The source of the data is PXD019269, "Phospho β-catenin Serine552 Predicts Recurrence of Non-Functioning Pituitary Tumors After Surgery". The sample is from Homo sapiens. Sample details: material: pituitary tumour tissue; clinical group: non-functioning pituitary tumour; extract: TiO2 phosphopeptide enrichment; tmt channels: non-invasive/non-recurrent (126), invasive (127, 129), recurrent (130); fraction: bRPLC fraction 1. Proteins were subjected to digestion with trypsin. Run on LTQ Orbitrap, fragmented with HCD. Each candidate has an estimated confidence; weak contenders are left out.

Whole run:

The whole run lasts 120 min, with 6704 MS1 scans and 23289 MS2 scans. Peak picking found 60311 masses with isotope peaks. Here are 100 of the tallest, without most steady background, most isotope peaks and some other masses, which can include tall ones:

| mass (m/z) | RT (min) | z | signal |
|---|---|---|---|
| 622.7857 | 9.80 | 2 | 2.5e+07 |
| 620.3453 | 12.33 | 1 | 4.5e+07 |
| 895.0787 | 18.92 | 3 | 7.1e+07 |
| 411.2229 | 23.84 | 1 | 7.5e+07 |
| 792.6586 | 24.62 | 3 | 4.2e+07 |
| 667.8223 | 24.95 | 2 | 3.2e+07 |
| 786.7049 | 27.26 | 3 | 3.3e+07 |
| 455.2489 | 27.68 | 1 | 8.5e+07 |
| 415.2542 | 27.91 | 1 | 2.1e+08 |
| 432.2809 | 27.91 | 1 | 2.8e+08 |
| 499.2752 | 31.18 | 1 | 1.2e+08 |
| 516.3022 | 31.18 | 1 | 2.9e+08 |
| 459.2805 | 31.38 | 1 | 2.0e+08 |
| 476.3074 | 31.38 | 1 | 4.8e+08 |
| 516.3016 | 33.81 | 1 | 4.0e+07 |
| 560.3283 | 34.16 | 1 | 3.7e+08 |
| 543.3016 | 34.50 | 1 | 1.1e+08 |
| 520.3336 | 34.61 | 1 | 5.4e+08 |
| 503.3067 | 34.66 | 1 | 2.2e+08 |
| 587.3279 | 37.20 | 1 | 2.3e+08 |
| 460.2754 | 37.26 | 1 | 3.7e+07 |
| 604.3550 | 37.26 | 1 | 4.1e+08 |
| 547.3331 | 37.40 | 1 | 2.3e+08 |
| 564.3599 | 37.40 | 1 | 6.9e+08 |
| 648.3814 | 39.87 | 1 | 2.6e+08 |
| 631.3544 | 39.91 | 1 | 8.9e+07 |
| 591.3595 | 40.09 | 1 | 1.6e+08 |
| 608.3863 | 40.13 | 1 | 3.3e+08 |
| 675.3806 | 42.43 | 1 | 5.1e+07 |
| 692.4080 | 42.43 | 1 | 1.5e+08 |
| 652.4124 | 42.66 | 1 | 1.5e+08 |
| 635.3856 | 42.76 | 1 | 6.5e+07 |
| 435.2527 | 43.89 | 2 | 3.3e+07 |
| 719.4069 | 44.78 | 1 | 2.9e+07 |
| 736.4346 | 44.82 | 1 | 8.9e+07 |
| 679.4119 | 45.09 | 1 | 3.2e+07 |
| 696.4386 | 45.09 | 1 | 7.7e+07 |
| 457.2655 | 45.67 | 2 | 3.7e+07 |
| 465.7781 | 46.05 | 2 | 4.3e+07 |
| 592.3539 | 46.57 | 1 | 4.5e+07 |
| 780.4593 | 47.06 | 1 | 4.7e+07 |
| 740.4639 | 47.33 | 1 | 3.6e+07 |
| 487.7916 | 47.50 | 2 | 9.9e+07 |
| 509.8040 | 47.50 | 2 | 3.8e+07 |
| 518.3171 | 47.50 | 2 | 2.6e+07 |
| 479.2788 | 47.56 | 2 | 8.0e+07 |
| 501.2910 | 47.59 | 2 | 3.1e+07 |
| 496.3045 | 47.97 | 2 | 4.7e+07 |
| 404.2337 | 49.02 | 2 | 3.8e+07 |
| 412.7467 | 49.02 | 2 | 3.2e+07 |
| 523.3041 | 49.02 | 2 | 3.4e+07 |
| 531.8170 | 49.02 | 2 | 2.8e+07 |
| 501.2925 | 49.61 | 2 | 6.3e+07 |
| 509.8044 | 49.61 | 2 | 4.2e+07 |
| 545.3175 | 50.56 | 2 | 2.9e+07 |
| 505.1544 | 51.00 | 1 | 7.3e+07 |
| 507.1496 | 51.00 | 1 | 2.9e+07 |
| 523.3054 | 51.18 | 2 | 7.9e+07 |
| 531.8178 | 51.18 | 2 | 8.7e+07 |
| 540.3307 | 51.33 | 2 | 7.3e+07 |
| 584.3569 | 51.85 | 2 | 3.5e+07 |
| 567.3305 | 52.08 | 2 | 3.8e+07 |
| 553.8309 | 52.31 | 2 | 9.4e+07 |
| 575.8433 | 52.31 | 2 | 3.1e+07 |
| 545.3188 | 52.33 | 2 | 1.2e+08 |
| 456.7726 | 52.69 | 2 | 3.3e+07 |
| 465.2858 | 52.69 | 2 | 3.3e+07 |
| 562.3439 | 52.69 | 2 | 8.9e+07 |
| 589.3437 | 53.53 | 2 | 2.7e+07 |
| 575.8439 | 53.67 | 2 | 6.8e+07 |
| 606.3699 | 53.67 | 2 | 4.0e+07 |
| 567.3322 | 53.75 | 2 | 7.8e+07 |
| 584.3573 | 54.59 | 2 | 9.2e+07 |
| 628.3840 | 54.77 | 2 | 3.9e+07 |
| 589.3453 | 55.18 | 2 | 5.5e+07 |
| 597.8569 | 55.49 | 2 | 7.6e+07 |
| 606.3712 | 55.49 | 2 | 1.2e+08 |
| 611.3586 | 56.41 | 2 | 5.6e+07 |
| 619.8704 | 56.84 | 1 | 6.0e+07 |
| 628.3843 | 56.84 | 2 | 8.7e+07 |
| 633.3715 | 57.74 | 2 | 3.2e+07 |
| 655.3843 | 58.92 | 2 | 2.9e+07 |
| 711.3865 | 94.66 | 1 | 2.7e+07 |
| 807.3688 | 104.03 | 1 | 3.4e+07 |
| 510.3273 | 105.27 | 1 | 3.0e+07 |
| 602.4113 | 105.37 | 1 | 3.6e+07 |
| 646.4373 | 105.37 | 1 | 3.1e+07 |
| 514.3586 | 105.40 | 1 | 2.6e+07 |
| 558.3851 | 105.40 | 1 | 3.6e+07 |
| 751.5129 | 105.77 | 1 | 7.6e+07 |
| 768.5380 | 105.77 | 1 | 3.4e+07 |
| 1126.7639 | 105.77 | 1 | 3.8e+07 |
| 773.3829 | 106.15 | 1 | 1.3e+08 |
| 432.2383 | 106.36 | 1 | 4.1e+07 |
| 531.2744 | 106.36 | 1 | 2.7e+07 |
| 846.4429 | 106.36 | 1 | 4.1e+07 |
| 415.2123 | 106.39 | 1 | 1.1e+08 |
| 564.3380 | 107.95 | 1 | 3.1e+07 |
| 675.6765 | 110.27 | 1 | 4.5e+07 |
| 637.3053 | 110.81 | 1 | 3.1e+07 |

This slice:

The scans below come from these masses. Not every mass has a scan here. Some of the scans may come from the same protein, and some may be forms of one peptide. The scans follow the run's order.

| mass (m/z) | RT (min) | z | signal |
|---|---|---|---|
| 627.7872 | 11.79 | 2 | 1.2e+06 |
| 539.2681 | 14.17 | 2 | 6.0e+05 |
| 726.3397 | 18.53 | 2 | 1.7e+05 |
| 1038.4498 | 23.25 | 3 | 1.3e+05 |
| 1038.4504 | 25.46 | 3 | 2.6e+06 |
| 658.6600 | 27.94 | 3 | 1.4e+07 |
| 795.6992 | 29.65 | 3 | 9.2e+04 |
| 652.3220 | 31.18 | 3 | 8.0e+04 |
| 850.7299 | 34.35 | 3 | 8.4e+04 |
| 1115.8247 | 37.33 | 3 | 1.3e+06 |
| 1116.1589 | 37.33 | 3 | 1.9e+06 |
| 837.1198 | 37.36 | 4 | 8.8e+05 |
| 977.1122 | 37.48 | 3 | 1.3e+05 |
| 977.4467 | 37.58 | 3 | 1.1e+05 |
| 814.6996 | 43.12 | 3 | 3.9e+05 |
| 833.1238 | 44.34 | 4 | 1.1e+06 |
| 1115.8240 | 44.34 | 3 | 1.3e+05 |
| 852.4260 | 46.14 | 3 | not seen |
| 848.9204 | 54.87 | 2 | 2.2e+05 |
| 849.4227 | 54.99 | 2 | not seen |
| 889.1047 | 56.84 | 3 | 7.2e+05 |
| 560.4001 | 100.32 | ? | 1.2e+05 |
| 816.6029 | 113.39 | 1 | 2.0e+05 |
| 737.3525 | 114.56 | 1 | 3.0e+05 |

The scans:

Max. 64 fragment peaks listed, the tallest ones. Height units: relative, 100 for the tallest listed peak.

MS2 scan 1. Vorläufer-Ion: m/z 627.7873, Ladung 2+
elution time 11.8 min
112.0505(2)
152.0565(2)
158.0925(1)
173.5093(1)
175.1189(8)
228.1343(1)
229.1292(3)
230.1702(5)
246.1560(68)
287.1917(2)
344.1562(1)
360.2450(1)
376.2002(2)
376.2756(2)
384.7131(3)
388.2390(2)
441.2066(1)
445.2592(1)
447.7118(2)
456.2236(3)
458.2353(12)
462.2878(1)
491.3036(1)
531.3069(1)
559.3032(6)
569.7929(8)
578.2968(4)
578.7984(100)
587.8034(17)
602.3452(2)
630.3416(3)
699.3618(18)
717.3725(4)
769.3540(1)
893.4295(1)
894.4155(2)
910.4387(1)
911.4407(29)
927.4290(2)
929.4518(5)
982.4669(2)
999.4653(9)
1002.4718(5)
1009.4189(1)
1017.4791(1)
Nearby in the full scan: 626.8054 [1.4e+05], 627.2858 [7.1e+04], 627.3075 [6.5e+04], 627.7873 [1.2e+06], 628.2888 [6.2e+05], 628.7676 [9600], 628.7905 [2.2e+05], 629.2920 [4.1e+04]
Rank 1: (tmt)-GTGNAS(ph)PDAR
Certainty: 0.99
Identified fragments:
578.7984 precursor-H3PO4(2+)
246.1560 y2
911.4407 b8-H3PO4
699.3618 b6-H3PO4
458.2353 y4
175.1189 y1
559.3032 b4
230.1702 intact tag
630.3416 b5
229.1292 y2-NH3
602.3452 a5
388.2390 b2
287.1917 b1
445.2592 b3
158.0925 y1-NH3
1009.4189 b8
441.2066 y4-NH3
769.3540 y8-H3PO4
531.3069 a4
344.1562 y3-NH3
360.2450 a2

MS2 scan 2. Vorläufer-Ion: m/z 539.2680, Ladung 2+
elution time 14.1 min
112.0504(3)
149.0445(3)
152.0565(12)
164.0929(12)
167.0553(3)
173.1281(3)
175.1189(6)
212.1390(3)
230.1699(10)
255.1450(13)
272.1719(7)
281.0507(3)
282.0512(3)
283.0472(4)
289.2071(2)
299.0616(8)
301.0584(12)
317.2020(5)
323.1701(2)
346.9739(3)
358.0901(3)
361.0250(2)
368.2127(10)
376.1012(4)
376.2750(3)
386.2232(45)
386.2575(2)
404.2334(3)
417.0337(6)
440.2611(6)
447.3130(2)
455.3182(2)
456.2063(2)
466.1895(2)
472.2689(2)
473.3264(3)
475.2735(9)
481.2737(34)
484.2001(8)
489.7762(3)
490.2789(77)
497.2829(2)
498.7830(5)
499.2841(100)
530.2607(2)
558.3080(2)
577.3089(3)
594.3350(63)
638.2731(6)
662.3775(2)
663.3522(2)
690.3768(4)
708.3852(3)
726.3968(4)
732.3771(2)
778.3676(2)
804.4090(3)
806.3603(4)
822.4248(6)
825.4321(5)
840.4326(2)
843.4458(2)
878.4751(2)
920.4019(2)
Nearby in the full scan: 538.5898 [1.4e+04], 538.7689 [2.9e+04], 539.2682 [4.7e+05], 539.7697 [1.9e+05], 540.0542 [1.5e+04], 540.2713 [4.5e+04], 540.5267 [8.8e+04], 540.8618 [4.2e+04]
Rank 1: (tmt)-SS(ph)PGPAPR
Certainty: 0.98
Identified fragments:
490.2789 precursor-H3PO4(2+)
594.3350 y6
386.2232 b2-H3PO4
255.1450 y2-NH3
230.1699 intact tag
484.2001 b2
272.1719 y2
440.2611 y4
638.2731 b4
175.1189 y1
317.2020 b1
806.3603 b6
708.3852 b6-H3PO4
577.3089 y6-NH3
530.2607 precursor-H2O(2+)
456.2063 a2
323.1701 internal-PGPA
663.3522 y7-H3PO4
466.1895 b2-H2O
289.2071 a1
497.2829 y5
778.3676 a6

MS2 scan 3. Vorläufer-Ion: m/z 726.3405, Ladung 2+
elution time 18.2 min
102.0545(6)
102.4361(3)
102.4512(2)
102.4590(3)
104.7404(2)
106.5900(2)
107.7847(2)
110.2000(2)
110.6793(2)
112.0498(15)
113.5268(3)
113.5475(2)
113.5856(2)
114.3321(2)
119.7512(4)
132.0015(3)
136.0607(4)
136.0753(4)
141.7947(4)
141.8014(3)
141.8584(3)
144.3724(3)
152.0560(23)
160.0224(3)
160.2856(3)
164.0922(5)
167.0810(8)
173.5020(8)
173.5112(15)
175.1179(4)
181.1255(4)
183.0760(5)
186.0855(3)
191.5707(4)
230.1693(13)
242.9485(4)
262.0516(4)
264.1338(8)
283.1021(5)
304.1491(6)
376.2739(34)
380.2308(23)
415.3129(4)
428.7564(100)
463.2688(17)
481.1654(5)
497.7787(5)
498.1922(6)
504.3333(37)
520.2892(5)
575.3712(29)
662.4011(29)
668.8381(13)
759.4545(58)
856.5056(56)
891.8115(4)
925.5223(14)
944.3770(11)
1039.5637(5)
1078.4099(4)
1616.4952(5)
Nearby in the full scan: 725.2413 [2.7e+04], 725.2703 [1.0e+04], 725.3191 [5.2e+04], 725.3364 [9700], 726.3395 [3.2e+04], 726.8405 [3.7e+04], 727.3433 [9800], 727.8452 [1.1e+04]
Rank 1: (ac)-SANNS(ph)PPSAQK(tmt)
Certainty: 0.90
Identified fragments:
428.7564 y6(2+)
759.4545 y5
856.5056 y6
504.3333 y2
376.2739 y1
662.4011 y4
575.3712 y3
380.2308 y5(2+)
463.2688 y7-H3PO4(2+)
925.5223 y7-H3PO4
230.1693 intact tag
102.0545 a1
498.1922 b5-H3PO4
520.2892 y8-H3PO4(2+)
183.0760 b2-H2O
1039.5637 y8-H3PO4
186.0855 internal-AN

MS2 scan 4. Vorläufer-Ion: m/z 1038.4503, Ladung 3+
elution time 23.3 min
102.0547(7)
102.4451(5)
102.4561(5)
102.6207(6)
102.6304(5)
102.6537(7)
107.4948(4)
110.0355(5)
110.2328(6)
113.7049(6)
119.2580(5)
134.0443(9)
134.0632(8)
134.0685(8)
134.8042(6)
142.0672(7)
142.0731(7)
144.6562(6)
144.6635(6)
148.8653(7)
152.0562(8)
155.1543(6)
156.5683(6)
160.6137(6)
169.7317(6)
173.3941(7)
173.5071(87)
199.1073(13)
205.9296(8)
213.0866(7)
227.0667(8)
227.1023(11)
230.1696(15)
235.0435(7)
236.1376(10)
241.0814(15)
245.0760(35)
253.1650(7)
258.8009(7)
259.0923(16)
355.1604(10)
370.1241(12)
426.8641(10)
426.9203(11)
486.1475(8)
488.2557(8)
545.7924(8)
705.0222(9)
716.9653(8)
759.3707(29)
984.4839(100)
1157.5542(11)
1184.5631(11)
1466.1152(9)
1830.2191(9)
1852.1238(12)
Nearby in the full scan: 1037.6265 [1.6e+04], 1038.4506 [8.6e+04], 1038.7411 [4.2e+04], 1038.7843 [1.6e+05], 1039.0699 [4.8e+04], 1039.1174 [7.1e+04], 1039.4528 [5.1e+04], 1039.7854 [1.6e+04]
Rank 1: (ac)-TTES(ph)GSDSESK(tmt)PDQEAEPQEAAGAQGR
Certainty: 0.25
Close rivals: (ac)-TT(ph)ESGSDSESK(tmt)PDQEAEPQEAAGAQGR (prob. 0.10); (ac)-TTESGS(ph)DSESK(tmt)PDQEAEPQEAAGAQGR (prob. 0.10); (ac)-T(ph)TESGSDSESK(tmt)PDQEAEPQEAAGAQGR (prob. 0.10); none of these (prob. 0.45)
Identified fragments, taking the likeliest candidate:
984.4839 y10
759.3707 y8
230.1696 intact tag
227.1023 b2-H2O
1157.5542 y20(2+)
1184.5631 y12
355.1604 internal-EPQ
488.2557 y5
102.0547 immonium E

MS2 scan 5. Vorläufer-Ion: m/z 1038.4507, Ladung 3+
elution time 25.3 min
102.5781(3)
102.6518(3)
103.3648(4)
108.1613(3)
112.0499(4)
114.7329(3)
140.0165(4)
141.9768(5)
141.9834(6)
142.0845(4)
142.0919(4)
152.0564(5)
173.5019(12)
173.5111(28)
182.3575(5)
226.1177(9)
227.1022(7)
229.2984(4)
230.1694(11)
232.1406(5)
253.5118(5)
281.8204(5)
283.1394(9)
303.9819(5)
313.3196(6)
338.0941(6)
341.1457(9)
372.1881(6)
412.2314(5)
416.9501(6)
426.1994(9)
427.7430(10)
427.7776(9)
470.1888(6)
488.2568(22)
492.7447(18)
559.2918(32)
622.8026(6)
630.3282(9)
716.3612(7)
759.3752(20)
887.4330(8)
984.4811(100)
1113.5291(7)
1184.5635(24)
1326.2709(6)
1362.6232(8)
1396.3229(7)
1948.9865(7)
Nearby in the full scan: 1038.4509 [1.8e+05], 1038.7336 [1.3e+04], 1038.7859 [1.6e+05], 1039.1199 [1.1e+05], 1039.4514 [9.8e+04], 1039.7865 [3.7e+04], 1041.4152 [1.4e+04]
Rank 1: (ac)-TTESGSDSES(ph)K(tmt)PDQEAEPQEAAGAQGR
Certainty: 0.20
Close rivals: (ac)-TTES(ph)GSDSESK(tmt)PDQEAEPQEAAGAQGR (prob. 0.15); (ac)-TTESGSDS(ph)ESK(tmt)PDQEAEPQEAAGAQGR (prob. 0.15); (ac)-TTESGS(ph)DSESK(tmt)PDQEAEPQEAAGAQGR (prob. 0.15); none of these (prob. 0.35)
Identified fragments, taking the likeliest candidate:
984.4811 y10
559.2918 y6
1184.5635 y12
488.2568 y5
759.3752 y8
492.7447 y10(2+)
230.1694 intact tag
226.1177 internal-PQ
341.1457 internal-PDQ
630.3282 y7
426.1994 internal-AEPQ
1362.6232 b11-H3PO4
887.4330 y9
227.1022 b2-H2O
1113.5291 y11
470.1888 internal-PDQE
232.1406 y2

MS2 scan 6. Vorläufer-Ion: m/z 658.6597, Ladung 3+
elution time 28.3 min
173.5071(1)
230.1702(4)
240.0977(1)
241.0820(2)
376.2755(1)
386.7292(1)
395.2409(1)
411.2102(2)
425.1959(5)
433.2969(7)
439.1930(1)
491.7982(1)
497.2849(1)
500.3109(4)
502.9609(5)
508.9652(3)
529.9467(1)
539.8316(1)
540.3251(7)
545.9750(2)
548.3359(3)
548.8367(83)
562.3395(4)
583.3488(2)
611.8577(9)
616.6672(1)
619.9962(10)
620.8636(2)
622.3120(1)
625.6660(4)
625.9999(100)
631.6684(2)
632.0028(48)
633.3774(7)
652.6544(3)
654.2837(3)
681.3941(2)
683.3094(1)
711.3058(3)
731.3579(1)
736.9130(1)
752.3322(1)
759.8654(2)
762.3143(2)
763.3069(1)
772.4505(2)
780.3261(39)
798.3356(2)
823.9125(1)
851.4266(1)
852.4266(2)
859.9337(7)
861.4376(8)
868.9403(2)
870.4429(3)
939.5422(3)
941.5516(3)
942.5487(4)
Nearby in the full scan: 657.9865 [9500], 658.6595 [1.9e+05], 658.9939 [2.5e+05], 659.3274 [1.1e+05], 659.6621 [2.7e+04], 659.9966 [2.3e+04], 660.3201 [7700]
Rank 1: (tmt)-DAGGSNSYRM(ox)GAEGK(tmt)
Certainty: 0.40
Close rivals: none of these (prob. 0.60)
Identified fragments:
633.3774 y4
433.2969 y2
230.1702 intact tag
562.3395 y3
652.6544 precursor-H2O(3+)
376.2755 y1
622.3120 y9(2+)
731.3579 b6

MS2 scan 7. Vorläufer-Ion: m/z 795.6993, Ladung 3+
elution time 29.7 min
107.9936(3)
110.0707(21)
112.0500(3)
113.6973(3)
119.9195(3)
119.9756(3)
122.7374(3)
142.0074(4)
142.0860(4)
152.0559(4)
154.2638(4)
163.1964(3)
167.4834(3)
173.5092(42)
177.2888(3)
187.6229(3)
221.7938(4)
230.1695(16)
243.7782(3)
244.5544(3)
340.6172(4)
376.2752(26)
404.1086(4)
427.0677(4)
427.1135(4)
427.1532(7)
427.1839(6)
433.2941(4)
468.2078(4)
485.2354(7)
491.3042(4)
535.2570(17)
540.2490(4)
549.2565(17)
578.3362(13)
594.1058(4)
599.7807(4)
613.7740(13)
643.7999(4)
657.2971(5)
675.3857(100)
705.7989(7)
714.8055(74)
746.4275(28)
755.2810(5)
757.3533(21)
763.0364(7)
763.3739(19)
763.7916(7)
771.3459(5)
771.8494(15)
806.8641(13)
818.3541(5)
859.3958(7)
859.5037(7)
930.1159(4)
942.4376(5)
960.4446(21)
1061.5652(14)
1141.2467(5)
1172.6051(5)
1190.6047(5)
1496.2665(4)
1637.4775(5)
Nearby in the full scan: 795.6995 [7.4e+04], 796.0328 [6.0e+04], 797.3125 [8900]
Rank 1: (tmt)-GSETGS(ph)ETHESDLAPSDK(tmt)
Certainty: 0.40
Close rivals: (tmt)-GSET(ph)GSETHESDLAPSDK(tmt) (prob. 0.35); (tmt)-GS(ph)ETGSETHESDLAPSDK(tmt) (prob. 0.20)
Identified fragments, taking the likeliest candidate:
675.3857 y4
714.8055 b12-H3PO4(2+)
746.4275 y5
376.2752 y1
110.0707 immonium H
960.4446 b8-H3PO4
763.3739 precursor-H3PO4(3+) iso1
549.2565 b9-H3PO4(2+)
230.1695 intact tag
1061.5652 y8
578.3362 y3
613.7740 b10-H3PO4(2+)
806.8641 b14-H3PO4(2+)
859.5037 y6
763.0364 precursor-H3PO4(3+)
859.3958 b7-H3PO4
763.7916 b12(2+)
1190.6047 y9
1172.6051 y9-H2O
657.2971 b11-H3PO4(2+)
771.3459 b13-H3PO4(2+)
491.3042 y2

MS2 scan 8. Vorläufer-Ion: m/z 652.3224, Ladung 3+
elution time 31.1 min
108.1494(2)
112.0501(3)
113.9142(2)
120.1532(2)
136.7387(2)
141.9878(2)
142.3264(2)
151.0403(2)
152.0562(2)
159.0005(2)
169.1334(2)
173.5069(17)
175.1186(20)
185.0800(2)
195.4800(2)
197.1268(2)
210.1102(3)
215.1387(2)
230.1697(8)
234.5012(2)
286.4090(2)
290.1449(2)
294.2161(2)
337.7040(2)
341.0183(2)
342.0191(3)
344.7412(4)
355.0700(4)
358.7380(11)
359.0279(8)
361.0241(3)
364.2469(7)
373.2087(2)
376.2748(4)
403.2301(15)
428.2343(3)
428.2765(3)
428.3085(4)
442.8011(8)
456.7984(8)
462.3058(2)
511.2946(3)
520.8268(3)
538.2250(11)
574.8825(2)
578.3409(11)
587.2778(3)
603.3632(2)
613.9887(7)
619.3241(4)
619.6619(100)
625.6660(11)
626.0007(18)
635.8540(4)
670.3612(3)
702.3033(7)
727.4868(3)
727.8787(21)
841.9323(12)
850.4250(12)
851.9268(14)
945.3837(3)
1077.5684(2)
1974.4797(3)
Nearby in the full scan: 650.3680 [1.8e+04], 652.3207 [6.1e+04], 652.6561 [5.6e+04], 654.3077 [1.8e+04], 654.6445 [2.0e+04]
Rank 1: (tmt)-K(tmt)EPVQDDS(ph)DLDR
Certainty: 0.99
Identified fragments:
619.6619 precursor-H3PO4(3+)
727.8787 b9-H3PO4(2+)
175.1186 y1
403.2301 y3
841.9323 b11-H3PO4(2+)
578.3409 b6(2+)
358.7380 b2(2+)
230.1697 intact tag
456.7984 b4(2+)
702.3033 y6-H3PO4
635.8540 b7(2+)
945.3837 y8-H3PO4
520.8268 b5(2+)
587.2778 y5-H3PO4
670.3612 b8-H3PO4(2+)
294.2161 b1(2+)
290.1449 y2
169.1334 internal-PV-CO
197.1268 internal-PV

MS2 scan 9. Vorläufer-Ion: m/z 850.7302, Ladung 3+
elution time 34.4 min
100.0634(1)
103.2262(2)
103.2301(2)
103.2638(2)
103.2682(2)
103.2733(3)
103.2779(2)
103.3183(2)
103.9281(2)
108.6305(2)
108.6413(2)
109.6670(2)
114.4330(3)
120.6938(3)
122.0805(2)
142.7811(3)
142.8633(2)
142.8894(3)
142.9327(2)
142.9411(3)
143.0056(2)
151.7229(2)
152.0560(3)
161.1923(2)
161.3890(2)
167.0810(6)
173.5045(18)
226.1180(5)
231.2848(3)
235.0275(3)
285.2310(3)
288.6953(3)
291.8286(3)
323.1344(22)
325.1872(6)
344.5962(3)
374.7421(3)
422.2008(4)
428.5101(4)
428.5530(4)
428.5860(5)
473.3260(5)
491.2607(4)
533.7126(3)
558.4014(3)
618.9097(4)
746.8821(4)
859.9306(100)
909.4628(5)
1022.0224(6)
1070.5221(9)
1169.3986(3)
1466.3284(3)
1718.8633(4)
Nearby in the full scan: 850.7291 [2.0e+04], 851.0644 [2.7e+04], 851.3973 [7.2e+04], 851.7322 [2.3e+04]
Rank 1: (ac)-S(ph)NPSPQVPEEEASTSVC(cam)RPK(tmt)
Certainty: 0.70
Close rivals: (ac)-SNPS(ph)PQVPEEEASTSVC(cam)RPK(tmt) (prob. 0.20)
Identified fragments, taking the likeliest candidate:
859.9306 y13(2+)
323.1344 b3-H3PO4
325.1872 internal-PQV
1022.0224 y16(2+)
226.1180 internal-PQ
909.4628 y14(2+)
473.3260 y2
746.8821 y11(2+)
1718.8633 y13

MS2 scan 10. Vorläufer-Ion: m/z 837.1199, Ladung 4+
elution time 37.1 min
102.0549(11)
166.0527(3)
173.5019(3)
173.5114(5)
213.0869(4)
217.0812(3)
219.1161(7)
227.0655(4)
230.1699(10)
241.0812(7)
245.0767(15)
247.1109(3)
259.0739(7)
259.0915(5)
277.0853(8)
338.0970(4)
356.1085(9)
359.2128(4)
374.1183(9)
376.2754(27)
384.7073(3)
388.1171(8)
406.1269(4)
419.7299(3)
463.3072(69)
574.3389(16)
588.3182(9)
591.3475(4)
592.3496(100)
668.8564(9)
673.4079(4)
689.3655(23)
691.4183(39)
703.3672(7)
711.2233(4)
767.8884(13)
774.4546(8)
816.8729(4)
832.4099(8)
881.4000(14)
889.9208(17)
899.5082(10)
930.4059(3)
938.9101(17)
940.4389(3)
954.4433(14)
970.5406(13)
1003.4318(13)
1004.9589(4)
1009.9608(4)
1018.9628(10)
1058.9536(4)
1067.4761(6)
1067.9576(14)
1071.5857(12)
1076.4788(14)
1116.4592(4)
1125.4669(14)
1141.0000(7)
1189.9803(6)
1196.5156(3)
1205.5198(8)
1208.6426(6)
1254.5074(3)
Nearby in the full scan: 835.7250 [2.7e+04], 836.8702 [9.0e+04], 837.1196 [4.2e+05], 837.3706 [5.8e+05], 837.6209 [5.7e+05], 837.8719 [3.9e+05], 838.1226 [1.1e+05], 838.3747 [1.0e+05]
Rank 1: (tmt)-ETQTPLATHQS(ph)EEDEEDEEM(ox)VESK(tmt)
Certainty: 0.99
Identified fragments:
592.3496 y3
463.3072 y2
691.4183 y4
376.2754 y1
689.3655 b4
938.9101 b14(2+)
889.9208 b14-H3PO4(2+)
574.3389 y3-H2O
245.0767 internal-ED
1125.4669 b17(2+)
1067.9576 b16(2+)
881.4000 b13(2+)
954.4433 b15-H3PO4(2+)
1076.4788 b17-H3PO4(2+)
1003.4318 b15(2+)
970.5406 b7
767.8884 b12-H3PO4(2+)
1071.5857 b8
102.0549 immonium E
230.1699 intact tag
1018.9628 b16-H3PO4(2+)
899.5082 b6
356.1085 internal-EED-H2O
588.3182 b3
668.8564 b10(2+)
374.1183 internal-EED
277.0853 internal-EM(ox)
774.4546 y5-CH4SO
1205.5198 b19-H3PO4(2+)
832.4099 b13-H3PO4(2+)
388.1171 internal-EEM(ox)-H2O
1141.0000 b18-H3PO4(2+)
703.3672 b11-H3PO4(2+)
219.1161 internal-M(ox)V-CO
259.0739 internal-EM(ox)-H2O
241.0812 internal-EE-H2O
1189.9803 b18(2+)
1208.6426 b9
259.0915 internal-EE
1058.9536 b16-H2O(2+)
406.1269 internal-EEM(ox)
359.2128 b1
1116.4592 b17-H2O(2+)
227.0655 internal-ED-H2O
816.8729 b12(2+)
673.4079 y4-H2O
217.0812 internal-ES
930.4059 b14-NH3(2+)
247.1109 internal-M(ox)V
419.7299 y5(2+)
1254.5074 b19(2+)

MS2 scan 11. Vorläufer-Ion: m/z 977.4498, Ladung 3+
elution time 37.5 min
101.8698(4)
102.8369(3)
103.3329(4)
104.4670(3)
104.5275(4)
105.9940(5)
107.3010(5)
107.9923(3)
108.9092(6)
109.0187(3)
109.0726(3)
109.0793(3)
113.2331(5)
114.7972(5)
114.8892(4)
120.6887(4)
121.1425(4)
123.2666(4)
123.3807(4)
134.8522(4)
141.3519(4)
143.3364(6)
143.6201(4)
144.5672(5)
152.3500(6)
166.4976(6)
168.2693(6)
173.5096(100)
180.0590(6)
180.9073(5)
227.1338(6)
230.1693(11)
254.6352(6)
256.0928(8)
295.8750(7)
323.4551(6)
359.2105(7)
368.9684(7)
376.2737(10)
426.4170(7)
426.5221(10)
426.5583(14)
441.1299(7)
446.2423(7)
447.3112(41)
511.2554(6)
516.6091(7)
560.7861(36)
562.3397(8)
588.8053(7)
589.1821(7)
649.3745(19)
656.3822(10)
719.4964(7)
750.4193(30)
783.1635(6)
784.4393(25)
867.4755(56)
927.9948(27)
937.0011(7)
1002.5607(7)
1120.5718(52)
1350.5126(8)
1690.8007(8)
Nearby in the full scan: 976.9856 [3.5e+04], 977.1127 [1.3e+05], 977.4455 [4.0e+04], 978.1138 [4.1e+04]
Rank 1: (tmt)-ESPLQT(ph)PTEDGSEEPGSETSDAK(tmt) selected as M+1
Certainty: 0.90
Identified fragments:
867.4755 b6-H3PO4
1120.5718 y9
447.3112 y2
560.7861 y9(2+)
750.4193 y5
784.4393 b5
649.3745 y4
230.1693 intact tag
656.3822 b4
376.2737 y1
562.3397 y3
359.2105 b1
446.2423 b2

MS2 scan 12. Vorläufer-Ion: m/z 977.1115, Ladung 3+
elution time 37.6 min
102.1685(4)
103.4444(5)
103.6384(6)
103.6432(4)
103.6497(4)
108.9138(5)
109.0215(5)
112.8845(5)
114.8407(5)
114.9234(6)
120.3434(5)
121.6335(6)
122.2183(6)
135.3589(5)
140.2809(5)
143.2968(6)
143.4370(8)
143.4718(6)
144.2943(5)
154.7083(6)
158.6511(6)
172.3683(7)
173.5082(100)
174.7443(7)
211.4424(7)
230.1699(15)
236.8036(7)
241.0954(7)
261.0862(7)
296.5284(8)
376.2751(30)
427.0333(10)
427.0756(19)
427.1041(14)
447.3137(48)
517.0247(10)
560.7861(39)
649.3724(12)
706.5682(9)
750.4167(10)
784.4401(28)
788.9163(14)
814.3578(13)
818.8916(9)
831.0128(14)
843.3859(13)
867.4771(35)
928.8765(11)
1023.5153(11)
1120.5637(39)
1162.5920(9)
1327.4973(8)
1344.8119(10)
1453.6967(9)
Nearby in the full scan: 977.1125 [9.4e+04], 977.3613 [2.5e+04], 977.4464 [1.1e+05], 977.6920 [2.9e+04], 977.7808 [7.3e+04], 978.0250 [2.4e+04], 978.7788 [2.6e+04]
Rank 1: (tmt)-ESPLQT(ph)PTEDGSEEPGSETSDAK(tmt)
Certainty: 0.80
Close rivals: none of these (prob. 0.20)
Identified fragments:
447.3137 y2
1120.5637 y9
560.7861 y9(2+)
867.4771 b6-H3PO4
376.2751 y1
784.4401 b5
230.1699 intact tag
649.3724 y4
1023.5153 y8
750.4167 y5
1453.6967 b12-H3PO4

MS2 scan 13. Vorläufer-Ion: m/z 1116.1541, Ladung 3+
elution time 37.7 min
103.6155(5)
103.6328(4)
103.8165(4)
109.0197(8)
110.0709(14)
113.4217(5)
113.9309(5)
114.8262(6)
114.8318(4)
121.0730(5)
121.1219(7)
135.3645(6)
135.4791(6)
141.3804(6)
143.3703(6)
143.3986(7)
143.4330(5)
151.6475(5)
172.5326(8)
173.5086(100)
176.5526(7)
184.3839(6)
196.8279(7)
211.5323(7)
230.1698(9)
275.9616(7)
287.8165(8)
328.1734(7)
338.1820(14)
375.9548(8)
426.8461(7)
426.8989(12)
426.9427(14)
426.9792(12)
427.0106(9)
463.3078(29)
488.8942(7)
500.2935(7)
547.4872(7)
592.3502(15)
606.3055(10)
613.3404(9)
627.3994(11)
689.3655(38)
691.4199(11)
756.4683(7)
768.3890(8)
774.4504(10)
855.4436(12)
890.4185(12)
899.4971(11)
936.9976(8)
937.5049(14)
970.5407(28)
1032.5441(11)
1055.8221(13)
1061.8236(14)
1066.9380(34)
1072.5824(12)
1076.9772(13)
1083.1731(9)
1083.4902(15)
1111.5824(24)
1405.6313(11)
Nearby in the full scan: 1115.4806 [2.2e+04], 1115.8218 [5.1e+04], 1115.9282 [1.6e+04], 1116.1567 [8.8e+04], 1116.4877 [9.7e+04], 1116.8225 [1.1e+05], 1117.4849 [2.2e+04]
Relative to scan 10, this peptide measures about 0.99 Da heavier. Recurring here: that scan's b4, b6, b7, y2, y3 and y4.
Rank 1: (tmt)-ETQTPLAT(ph)HQ(deam)SEEDEEDEEM(ox)VESK(tmt)
Certainty: 0.65
Close rivals: none of these (prob. 0.35)
Identified fragments:
689.3655 b4
463.3078 y2
970.5407 b7
1083.4902 precursor-H3PO4(3+)
592.3502 y3
110.0709 immonium H
1076.9772 b17-H3PO4(2+)
890.4185 b14-H3PO4(2+)
899.4971 b6
1032.5441 y7-CH4SO
691.4199 y4
774.4504 y5-CH4SO
230.1698 intact tag

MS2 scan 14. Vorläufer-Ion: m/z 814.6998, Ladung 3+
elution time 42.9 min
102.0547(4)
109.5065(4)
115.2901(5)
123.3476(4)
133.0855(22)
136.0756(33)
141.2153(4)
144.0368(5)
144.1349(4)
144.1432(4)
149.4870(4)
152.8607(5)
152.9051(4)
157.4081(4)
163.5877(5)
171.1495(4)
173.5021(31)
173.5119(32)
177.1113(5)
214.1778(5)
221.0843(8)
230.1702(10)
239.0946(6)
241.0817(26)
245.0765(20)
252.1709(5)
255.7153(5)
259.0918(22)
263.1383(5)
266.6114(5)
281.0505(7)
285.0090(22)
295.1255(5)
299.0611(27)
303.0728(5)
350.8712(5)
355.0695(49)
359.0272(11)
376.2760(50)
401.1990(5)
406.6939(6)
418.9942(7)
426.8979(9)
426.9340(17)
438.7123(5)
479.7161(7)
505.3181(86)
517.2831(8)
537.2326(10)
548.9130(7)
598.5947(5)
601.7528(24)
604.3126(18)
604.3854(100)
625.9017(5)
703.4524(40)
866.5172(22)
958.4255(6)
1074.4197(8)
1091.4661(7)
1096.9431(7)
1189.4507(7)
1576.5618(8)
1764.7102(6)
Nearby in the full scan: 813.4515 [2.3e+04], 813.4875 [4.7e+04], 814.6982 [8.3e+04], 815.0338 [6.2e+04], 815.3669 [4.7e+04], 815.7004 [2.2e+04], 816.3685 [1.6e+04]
Rank 1: (tmt)-TADSS(ph)SSEDEEEYVVEK(tmt)
Certainty: 0.55
Close rivals: (tmt)-TADSSS(ph)SEDEEEYVVEK(tmt) (prob. 0.30); (tmt)-TADSSSS(ph)EDEEEYVVEK(tmt) (prob. 0.10)
Identified fragments, taking the likeliest candidate:
604.3854 y3
505.3181 y2
376.2760 y1
703.4524 y4
136.0756 immonium Y
241.0817 internal-EE-H2O
259.0918 internal-EE
866.5172 y5
245.0765 internal-ED
604.3126 b4
230.1702 intact tag
1576.5618 b12
1074.4197 b8
517.2831 b3
1091.4661 b9-H3PO4
1189.4507 b9
263.1383 internal-YV
102.0547 immonium E

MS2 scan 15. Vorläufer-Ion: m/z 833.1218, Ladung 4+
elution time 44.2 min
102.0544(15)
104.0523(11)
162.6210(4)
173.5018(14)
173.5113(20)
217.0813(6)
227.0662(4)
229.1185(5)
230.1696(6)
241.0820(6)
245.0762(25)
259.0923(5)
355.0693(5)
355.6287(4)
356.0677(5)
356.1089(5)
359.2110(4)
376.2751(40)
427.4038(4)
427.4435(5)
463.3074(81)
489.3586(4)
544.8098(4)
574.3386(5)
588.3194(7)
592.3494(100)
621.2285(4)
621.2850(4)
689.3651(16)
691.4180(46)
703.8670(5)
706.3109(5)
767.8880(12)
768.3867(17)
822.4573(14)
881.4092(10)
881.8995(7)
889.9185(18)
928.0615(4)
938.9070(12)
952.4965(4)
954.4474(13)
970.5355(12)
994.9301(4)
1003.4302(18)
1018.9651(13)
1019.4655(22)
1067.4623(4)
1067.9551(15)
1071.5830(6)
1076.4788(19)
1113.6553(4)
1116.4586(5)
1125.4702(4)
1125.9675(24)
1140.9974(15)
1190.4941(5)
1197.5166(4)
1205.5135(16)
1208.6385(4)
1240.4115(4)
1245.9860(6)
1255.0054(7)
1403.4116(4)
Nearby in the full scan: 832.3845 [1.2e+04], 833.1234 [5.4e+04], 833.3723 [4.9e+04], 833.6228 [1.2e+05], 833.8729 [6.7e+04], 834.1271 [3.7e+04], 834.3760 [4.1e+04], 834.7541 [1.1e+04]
Against scan 10, the neutral mass is about 15.99 Da lighter. Shared peaks include scan 10's b14(2+), b15(2+), b16(2+), b17(2+), y1, y2, y3 and y4.
Rank 1: (tmt)-ETQTPLATHQS(ph)EEDEEDEEMVESK(tmt)
Certainty: 0.99
Identified fragments:
592.3494 y3
463.3074 y2
691.4180 y4
376.2751 y1
245.0762 internal-ED
1019.4655 b16-H3PO4(2+) iso1
1076.4788 b17-H3PO4(2+)
889.9185 b14-H3PO4(2+)
1003.4302 b15(2+)
768.3867 b12-H3PO4(2+) iso1
1205.5135 b19-H3PO4(2+)
689.3651 b4
1067.9551 b16(2+)
1140.9974 b18-H3PO4(2+)
102.0544 immonium E
822.4573 y5
954.4474 b15-H3PO4(2+)
1018.9651 b16-H3PO4(2+)
938.9070 b14(2+)
767.8880 b12-H3PO4(2+)
970.5355 b7
104.0523 immonium M
881.4092 b13(2+)
588.3194 b3
217.0813 internal-ES
241.0820 internal-EE-H2O
1071.5830 b8
230.1696 intact tag
1245.9860 b19-NH3(2+)
574.3386 y3-H2O
259.0923 internal-EE
1116.4586 b17-H2O(2+)
229.1185 internal-VE
994.9301 b15-NH3(2+)
1208.6385 b9
359.2110 b1
1125.4702 b17(2+)
227.0662 internal-ED-H2O

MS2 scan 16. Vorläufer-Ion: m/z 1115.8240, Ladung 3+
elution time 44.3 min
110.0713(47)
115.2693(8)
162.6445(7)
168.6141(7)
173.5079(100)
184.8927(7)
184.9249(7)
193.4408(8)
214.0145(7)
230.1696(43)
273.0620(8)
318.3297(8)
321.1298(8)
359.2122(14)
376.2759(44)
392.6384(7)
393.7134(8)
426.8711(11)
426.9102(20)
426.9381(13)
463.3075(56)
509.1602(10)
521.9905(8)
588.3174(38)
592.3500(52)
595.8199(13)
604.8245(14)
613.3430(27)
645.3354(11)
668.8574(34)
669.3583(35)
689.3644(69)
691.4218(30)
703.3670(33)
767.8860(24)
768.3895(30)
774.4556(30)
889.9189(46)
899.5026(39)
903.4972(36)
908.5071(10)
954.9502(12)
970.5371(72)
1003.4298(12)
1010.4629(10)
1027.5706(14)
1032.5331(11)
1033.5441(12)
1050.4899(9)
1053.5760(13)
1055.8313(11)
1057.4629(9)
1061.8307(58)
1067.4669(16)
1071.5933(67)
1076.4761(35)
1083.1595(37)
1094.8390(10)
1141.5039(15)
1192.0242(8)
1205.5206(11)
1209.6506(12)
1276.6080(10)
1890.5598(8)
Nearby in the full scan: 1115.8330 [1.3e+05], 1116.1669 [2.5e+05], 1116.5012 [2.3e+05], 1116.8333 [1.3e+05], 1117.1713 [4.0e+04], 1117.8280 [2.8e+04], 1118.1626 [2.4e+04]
Same neutral mass as scan 10, at another charge, but 7 min later. The peaks in common include scan 10's b7, b8, b10(2+), b15(2+), y1, y2, y3 and y4.
Rank 1: (tmt)-ETQTPLATHQS(ph)EEDEEDEEM(ox)VESK(tmt)
Certainty: 0.99
Identified fragments:
970.5371 b7
689.3644 b4
1071.5933 b8
463.3075 y2
592.3500 y3
110.0713 immonium H
889.9189 b14-H3PO4(2+)
376.2759 y1
230.1696 intact tag
899.5026 b6
588.3174 b3
1083.1595 precursor-H3PO4(3+)
903.4972 y6-CH4SO
1076.4761 b17-H3PO4(2+)
669.3583 b10(2+) iso1
668.8574 b10(2+)
703.3670 b11-H3PO4(2+)
768.3895 b12-H3PO4(2+) iso1
774.4556 y5-CH4SO
691.4218 y4
767.8860 b12-H3PO4(2+)
359.2122 b1
604.8245 b9(2+)
1053.5760 b8-H2O
595.8199 b9-H2O(2+)
1033.5441 y7-CH4SO iso1
1003.4298 b15(2+)
1205.5206 b19-H3PO4(2+)
1032.5331 y7-CH4SO
1276.6080 y9-CH4SO

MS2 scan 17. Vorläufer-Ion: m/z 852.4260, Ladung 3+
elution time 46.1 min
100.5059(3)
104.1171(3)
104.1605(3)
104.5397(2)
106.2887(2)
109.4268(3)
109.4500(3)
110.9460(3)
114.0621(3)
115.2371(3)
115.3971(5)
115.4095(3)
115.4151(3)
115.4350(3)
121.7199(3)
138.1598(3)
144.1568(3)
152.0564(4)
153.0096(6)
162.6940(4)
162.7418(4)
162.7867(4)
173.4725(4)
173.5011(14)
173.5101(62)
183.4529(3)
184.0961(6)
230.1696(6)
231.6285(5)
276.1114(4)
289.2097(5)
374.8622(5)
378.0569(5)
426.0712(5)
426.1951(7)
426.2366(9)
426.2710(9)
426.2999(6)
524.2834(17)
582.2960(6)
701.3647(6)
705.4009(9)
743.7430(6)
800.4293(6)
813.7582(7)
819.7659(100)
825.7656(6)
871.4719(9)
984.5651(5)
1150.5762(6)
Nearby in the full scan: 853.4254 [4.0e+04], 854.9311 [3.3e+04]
Rank 1: (ac)-ADDK(tmt)VAILT(ph)DDEEEQK(tmt)R
Certainty: 0.90
Identified fragments:
819.7659 precursor-H3PO4(3+)
524.2834 y6(2+)
871.4719 b6
701.3647 b4
230.1696 intact tag
800.4293 b5
984.5651 b7

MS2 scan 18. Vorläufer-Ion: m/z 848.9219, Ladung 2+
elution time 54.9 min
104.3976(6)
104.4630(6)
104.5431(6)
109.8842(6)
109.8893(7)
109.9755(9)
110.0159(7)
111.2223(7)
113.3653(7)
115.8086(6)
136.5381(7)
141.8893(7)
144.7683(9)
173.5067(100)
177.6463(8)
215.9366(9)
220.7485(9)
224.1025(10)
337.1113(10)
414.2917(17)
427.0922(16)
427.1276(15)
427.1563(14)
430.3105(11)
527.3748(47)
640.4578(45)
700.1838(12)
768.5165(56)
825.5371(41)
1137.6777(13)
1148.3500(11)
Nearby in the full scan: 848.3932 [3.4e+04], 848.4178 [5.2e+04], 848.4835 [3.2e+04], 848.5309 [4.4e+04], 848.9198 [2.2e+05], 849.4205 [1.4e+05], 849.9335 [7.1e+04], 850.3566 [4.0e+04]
Rank 1: (tmt)-ALLLQGPSQSS(ph)SEA
Certainty: 0.45
Close rivals: (tmt)-ALLLQGPSQSSS(ph)EA (prob. 0.30); (tmt)-ALLLQGPSQS(ph)SSEA (prob. 0.15)
Identified fragments, taking the likeliest candidate:
768.5165 b5
527.3748 b3
640.4578 b4
825.5371 b6
414.2917 b2
1137.6777 b9

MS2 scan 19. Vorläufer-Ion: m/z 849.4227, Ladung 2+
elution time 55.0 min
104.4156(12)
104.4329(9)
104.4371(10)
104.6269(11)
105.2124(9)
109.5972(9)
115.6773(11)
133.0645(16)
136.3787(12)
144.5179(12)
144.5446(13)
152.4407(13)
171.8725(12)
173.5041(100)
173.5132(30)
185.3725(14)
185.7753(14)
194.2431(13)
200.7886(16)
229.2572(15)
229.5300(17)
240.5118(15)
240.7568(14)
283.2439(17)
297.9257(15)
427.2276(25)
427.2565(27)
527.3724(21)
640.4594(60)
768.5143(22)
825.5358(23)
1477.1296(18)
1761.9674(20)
Rank 1: (tmt)-ALLLQGPSQSS(ph)SEA selected as M+1
Certainty: 0.20
Close rivals: (tmt)-ALLLQGPSQS(ph)SSEA selected as M+1 (prob. 0.20); (tmt)-ALLLQGPS(ph)QSSSEA selected as M+1 (prob. 0.20); (tmt)-ALLLQGPSQSSS(ph)EA selected as M+1 (prob. 0.15); none of these (prob. 0.25)
Identified fragments, taking the likeliest candidate:
640.4594 b4
825.5358 b6
768.5143 b5
527.3724 b3

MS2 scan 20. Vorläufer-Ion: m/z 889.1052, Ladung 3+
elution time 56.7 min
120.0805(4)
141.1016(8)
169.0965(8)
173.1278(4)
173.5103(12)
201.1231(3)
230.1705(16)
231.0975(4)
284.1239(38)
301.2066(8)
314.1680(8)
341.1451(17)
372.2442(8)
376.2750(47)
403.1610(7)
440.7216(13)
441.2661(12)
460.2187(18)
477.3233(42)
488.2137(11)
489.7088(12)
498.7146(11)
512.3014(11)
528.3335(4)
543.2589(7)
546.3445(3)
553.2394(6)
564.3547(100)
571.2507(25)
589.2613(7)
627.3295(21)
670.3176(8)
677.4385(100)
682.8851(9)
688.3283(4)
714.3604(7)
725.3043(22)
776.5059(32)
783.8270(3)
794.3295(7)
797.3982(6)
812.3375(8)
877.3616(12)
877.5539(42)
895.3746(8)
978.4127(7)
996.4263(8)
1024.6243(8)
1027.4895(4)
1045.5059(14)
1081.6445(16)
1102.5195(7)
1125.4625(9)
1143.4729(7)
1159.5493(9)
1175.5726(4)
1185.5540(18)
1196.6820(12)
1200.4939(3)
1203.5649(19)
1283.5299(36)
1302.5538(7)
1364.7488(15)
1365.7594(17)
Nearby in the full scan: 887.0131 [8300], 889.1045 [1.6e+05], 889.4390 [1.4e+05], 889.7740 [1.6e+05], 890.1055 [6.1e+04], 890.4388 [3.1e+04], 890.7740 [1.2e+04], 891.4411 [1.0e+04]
Rank 1: (tmt)-AAS(ph)ADSTTEGTPADGFTVLSTK(tmt)
Certainty: 0.99
Identified fragments:
677.4385 y4
564.3547 y3
376.2750 y1
877.5539 y6
477.3233 y2
284.1239 internal-PAD
1283.5299 b11-H2O
776.5059 y5
725.3043 b5
627.3295 b5-H3PO4
1203.5649 b11-H3PO4
1365.7594 y11 iso1
341.1451 internal-PADG
1081.6445 y8
230.1705 intact tag
1364.7488 y11
1045.5059 b9-H3PO4
441.2661 b3-H3PO4
488.2137 internal-PADGF
512.3014 b4-H3PO4
682.8851 y11(2+)
1125.4625 b9-H2O
372.2442 b2
895.3746 b7-H2O
812.3375 b6
169.0965 internal-PA
996.4263 b8-H2O
301.2066 b1
141.1016 internal-PA-CO
1024.6243 y7
1102.5195 b10-H3PO4
794.3295 b6-H2O
589.2613 internal-PADGFT
1143.4729 b9
714.3604 b6-H3PO4
173.1278 internal-TV-CO
120.0805 immonium F
231.0975 internal-TE
201.1231 internal-TV
1200.4939 b10
546.3445 y3-H2O

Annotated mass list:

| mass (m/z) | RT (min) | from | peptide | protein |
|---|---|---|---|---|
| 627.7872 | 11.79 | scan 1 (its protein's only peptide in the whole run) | (tmt)-GTGNAS(ph)PDAR | UNC13B (rests on one peptide) |
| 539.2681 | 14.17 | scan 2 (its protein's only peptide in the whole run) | (tmt)-SS(ph)PGPAPR | TMEM245 (rests on one peptide) |
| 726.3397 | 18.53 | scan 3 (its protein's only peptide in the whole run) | (ac)-SANNS(ph)PPSAQK(tmt) | PRKD3 (rests on one peptide) |
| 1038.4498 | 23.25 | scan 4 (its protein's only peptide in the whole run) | (ac)-TTES(ph)GSDSESK(tmt)PDQEAEPQEAAGAQGR (only a guess) | EPB41L3 (or a close relative), if the peptide is right (rests on one peptide) |
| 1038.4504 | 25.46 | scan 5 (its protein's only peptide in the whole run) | (ac)-TTESGSDSES(ph)K(tmt)PDQEAEPQEAAGAQGR (only a guess) | EPB41L3 (or a close relative), if the peptide is right (rests on one peptide) |
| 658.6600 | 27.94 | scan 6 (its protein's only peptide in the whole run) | (tmt)-DAGGSNSYRM(ox)GAEGK(tmt) (only a guess) | HECTD1, if the peptide is right (rests on one peptide) |
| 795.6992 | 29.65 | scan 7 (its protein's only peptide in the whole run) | (tmt)-GSETGS(ph)ETHESDLAPSDK(tmt) (site uncertain) | PRRC2A (rests on one peptide) |
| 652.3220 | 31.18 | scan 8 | (tmt)-K(tmt)EPVQDDS(ph)DLDR | DYNC1I1 |
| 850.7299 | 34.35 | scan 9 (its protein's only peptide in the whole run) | (ac)-S(ph)NPSPQVPEEEASTSVC(cam)RPK(tmt) (site uncertain) | NFKBIL1 (rests on one peptide) |
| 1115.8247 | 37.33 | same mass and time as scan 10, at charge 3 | (tmt)-ETQTPLATHQS(ph)EEDEEDEEM(ox)VESK(tmt) | DYNC1I1 |
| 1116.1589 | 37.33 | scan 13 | (tmt)-ETQTPLAT(ph)HQ(deam)SEEDEEDEEM(ox)VESK(tmt) (uncertain) | DYNC1I1, if the peptide is right |
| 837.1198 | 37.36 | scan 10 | (tmt)-ETQTPLATHQS(ph)EEDEEDEEM(ox)VESK(tmt) | DYNC1I1 |
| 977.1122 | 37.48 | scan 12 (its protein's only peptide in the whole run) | (tmt)-ESPLQT(ph)PTEDGSEEPGSETSDAK(tmt) (uncertain) | MAPT, if the peptide is right (rests on one peptide) |
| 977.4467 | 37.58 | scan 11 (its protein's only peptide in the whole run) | (tmt)-ESPLQT(ph)PTEDGSEEPGSETSDAK(tmt) selected as M+1 | MAPT (rests on one peptide) |
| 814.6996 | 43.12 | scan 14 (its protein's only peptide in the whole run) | (tmt)-TADSS(ph)SSEDEEEYVVEK(tmt) (site uncertain) | CBX5 (rests on one peptide) |
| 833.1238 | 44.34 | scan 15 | (tmt)-ETQTPLATHQS(ph)EEDEEDEEMVESK(tmt) | DYNC1I1 |
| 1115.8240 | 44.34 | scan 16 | (tmt)-ETQTPLATHQS(ph)EEDEEDEEM(ox)VESK(tmt) | DYNC1I1 |
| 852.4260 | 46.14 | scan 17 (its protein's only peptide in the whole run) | (ac)-ADDK(tmt)VAILT(ph)DDEEEQK(tmt)R | MFSD6 (rests on one peptide) |
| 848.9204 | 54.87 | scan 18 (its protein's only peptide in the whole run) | (tmt)-ALLLQGPSQSS(ph)SEA (site uncertain) | RGS19 (rests on one peptide) |
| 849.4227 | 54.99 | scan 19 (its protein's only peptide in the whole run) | (tmt)-ALLLQGPSQSS(ph)SEA selected as M+1 (only a guess) | RGS19, if the peptide is right (rests on one peptide) |
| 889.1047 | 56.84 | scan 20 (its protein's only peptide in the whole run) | (tmt)-AAS(ph)ADSTTEGTPADGFTVLSTK(tmt) | MACROH2A1 (rests on one peptide) |
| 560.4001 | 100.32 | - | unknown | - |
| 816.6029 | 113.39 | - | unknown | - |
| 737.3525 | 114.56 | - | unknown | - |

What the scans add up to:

- Scans 8, 10, 15 and 16: 2 peptides of Cytoplasmic dynein 1 intermediate chain 1 (DYNC1I1, O14576). These scans cover residues 43-54 and 169-192 of its 645 residues. Scan 13 may belong here too.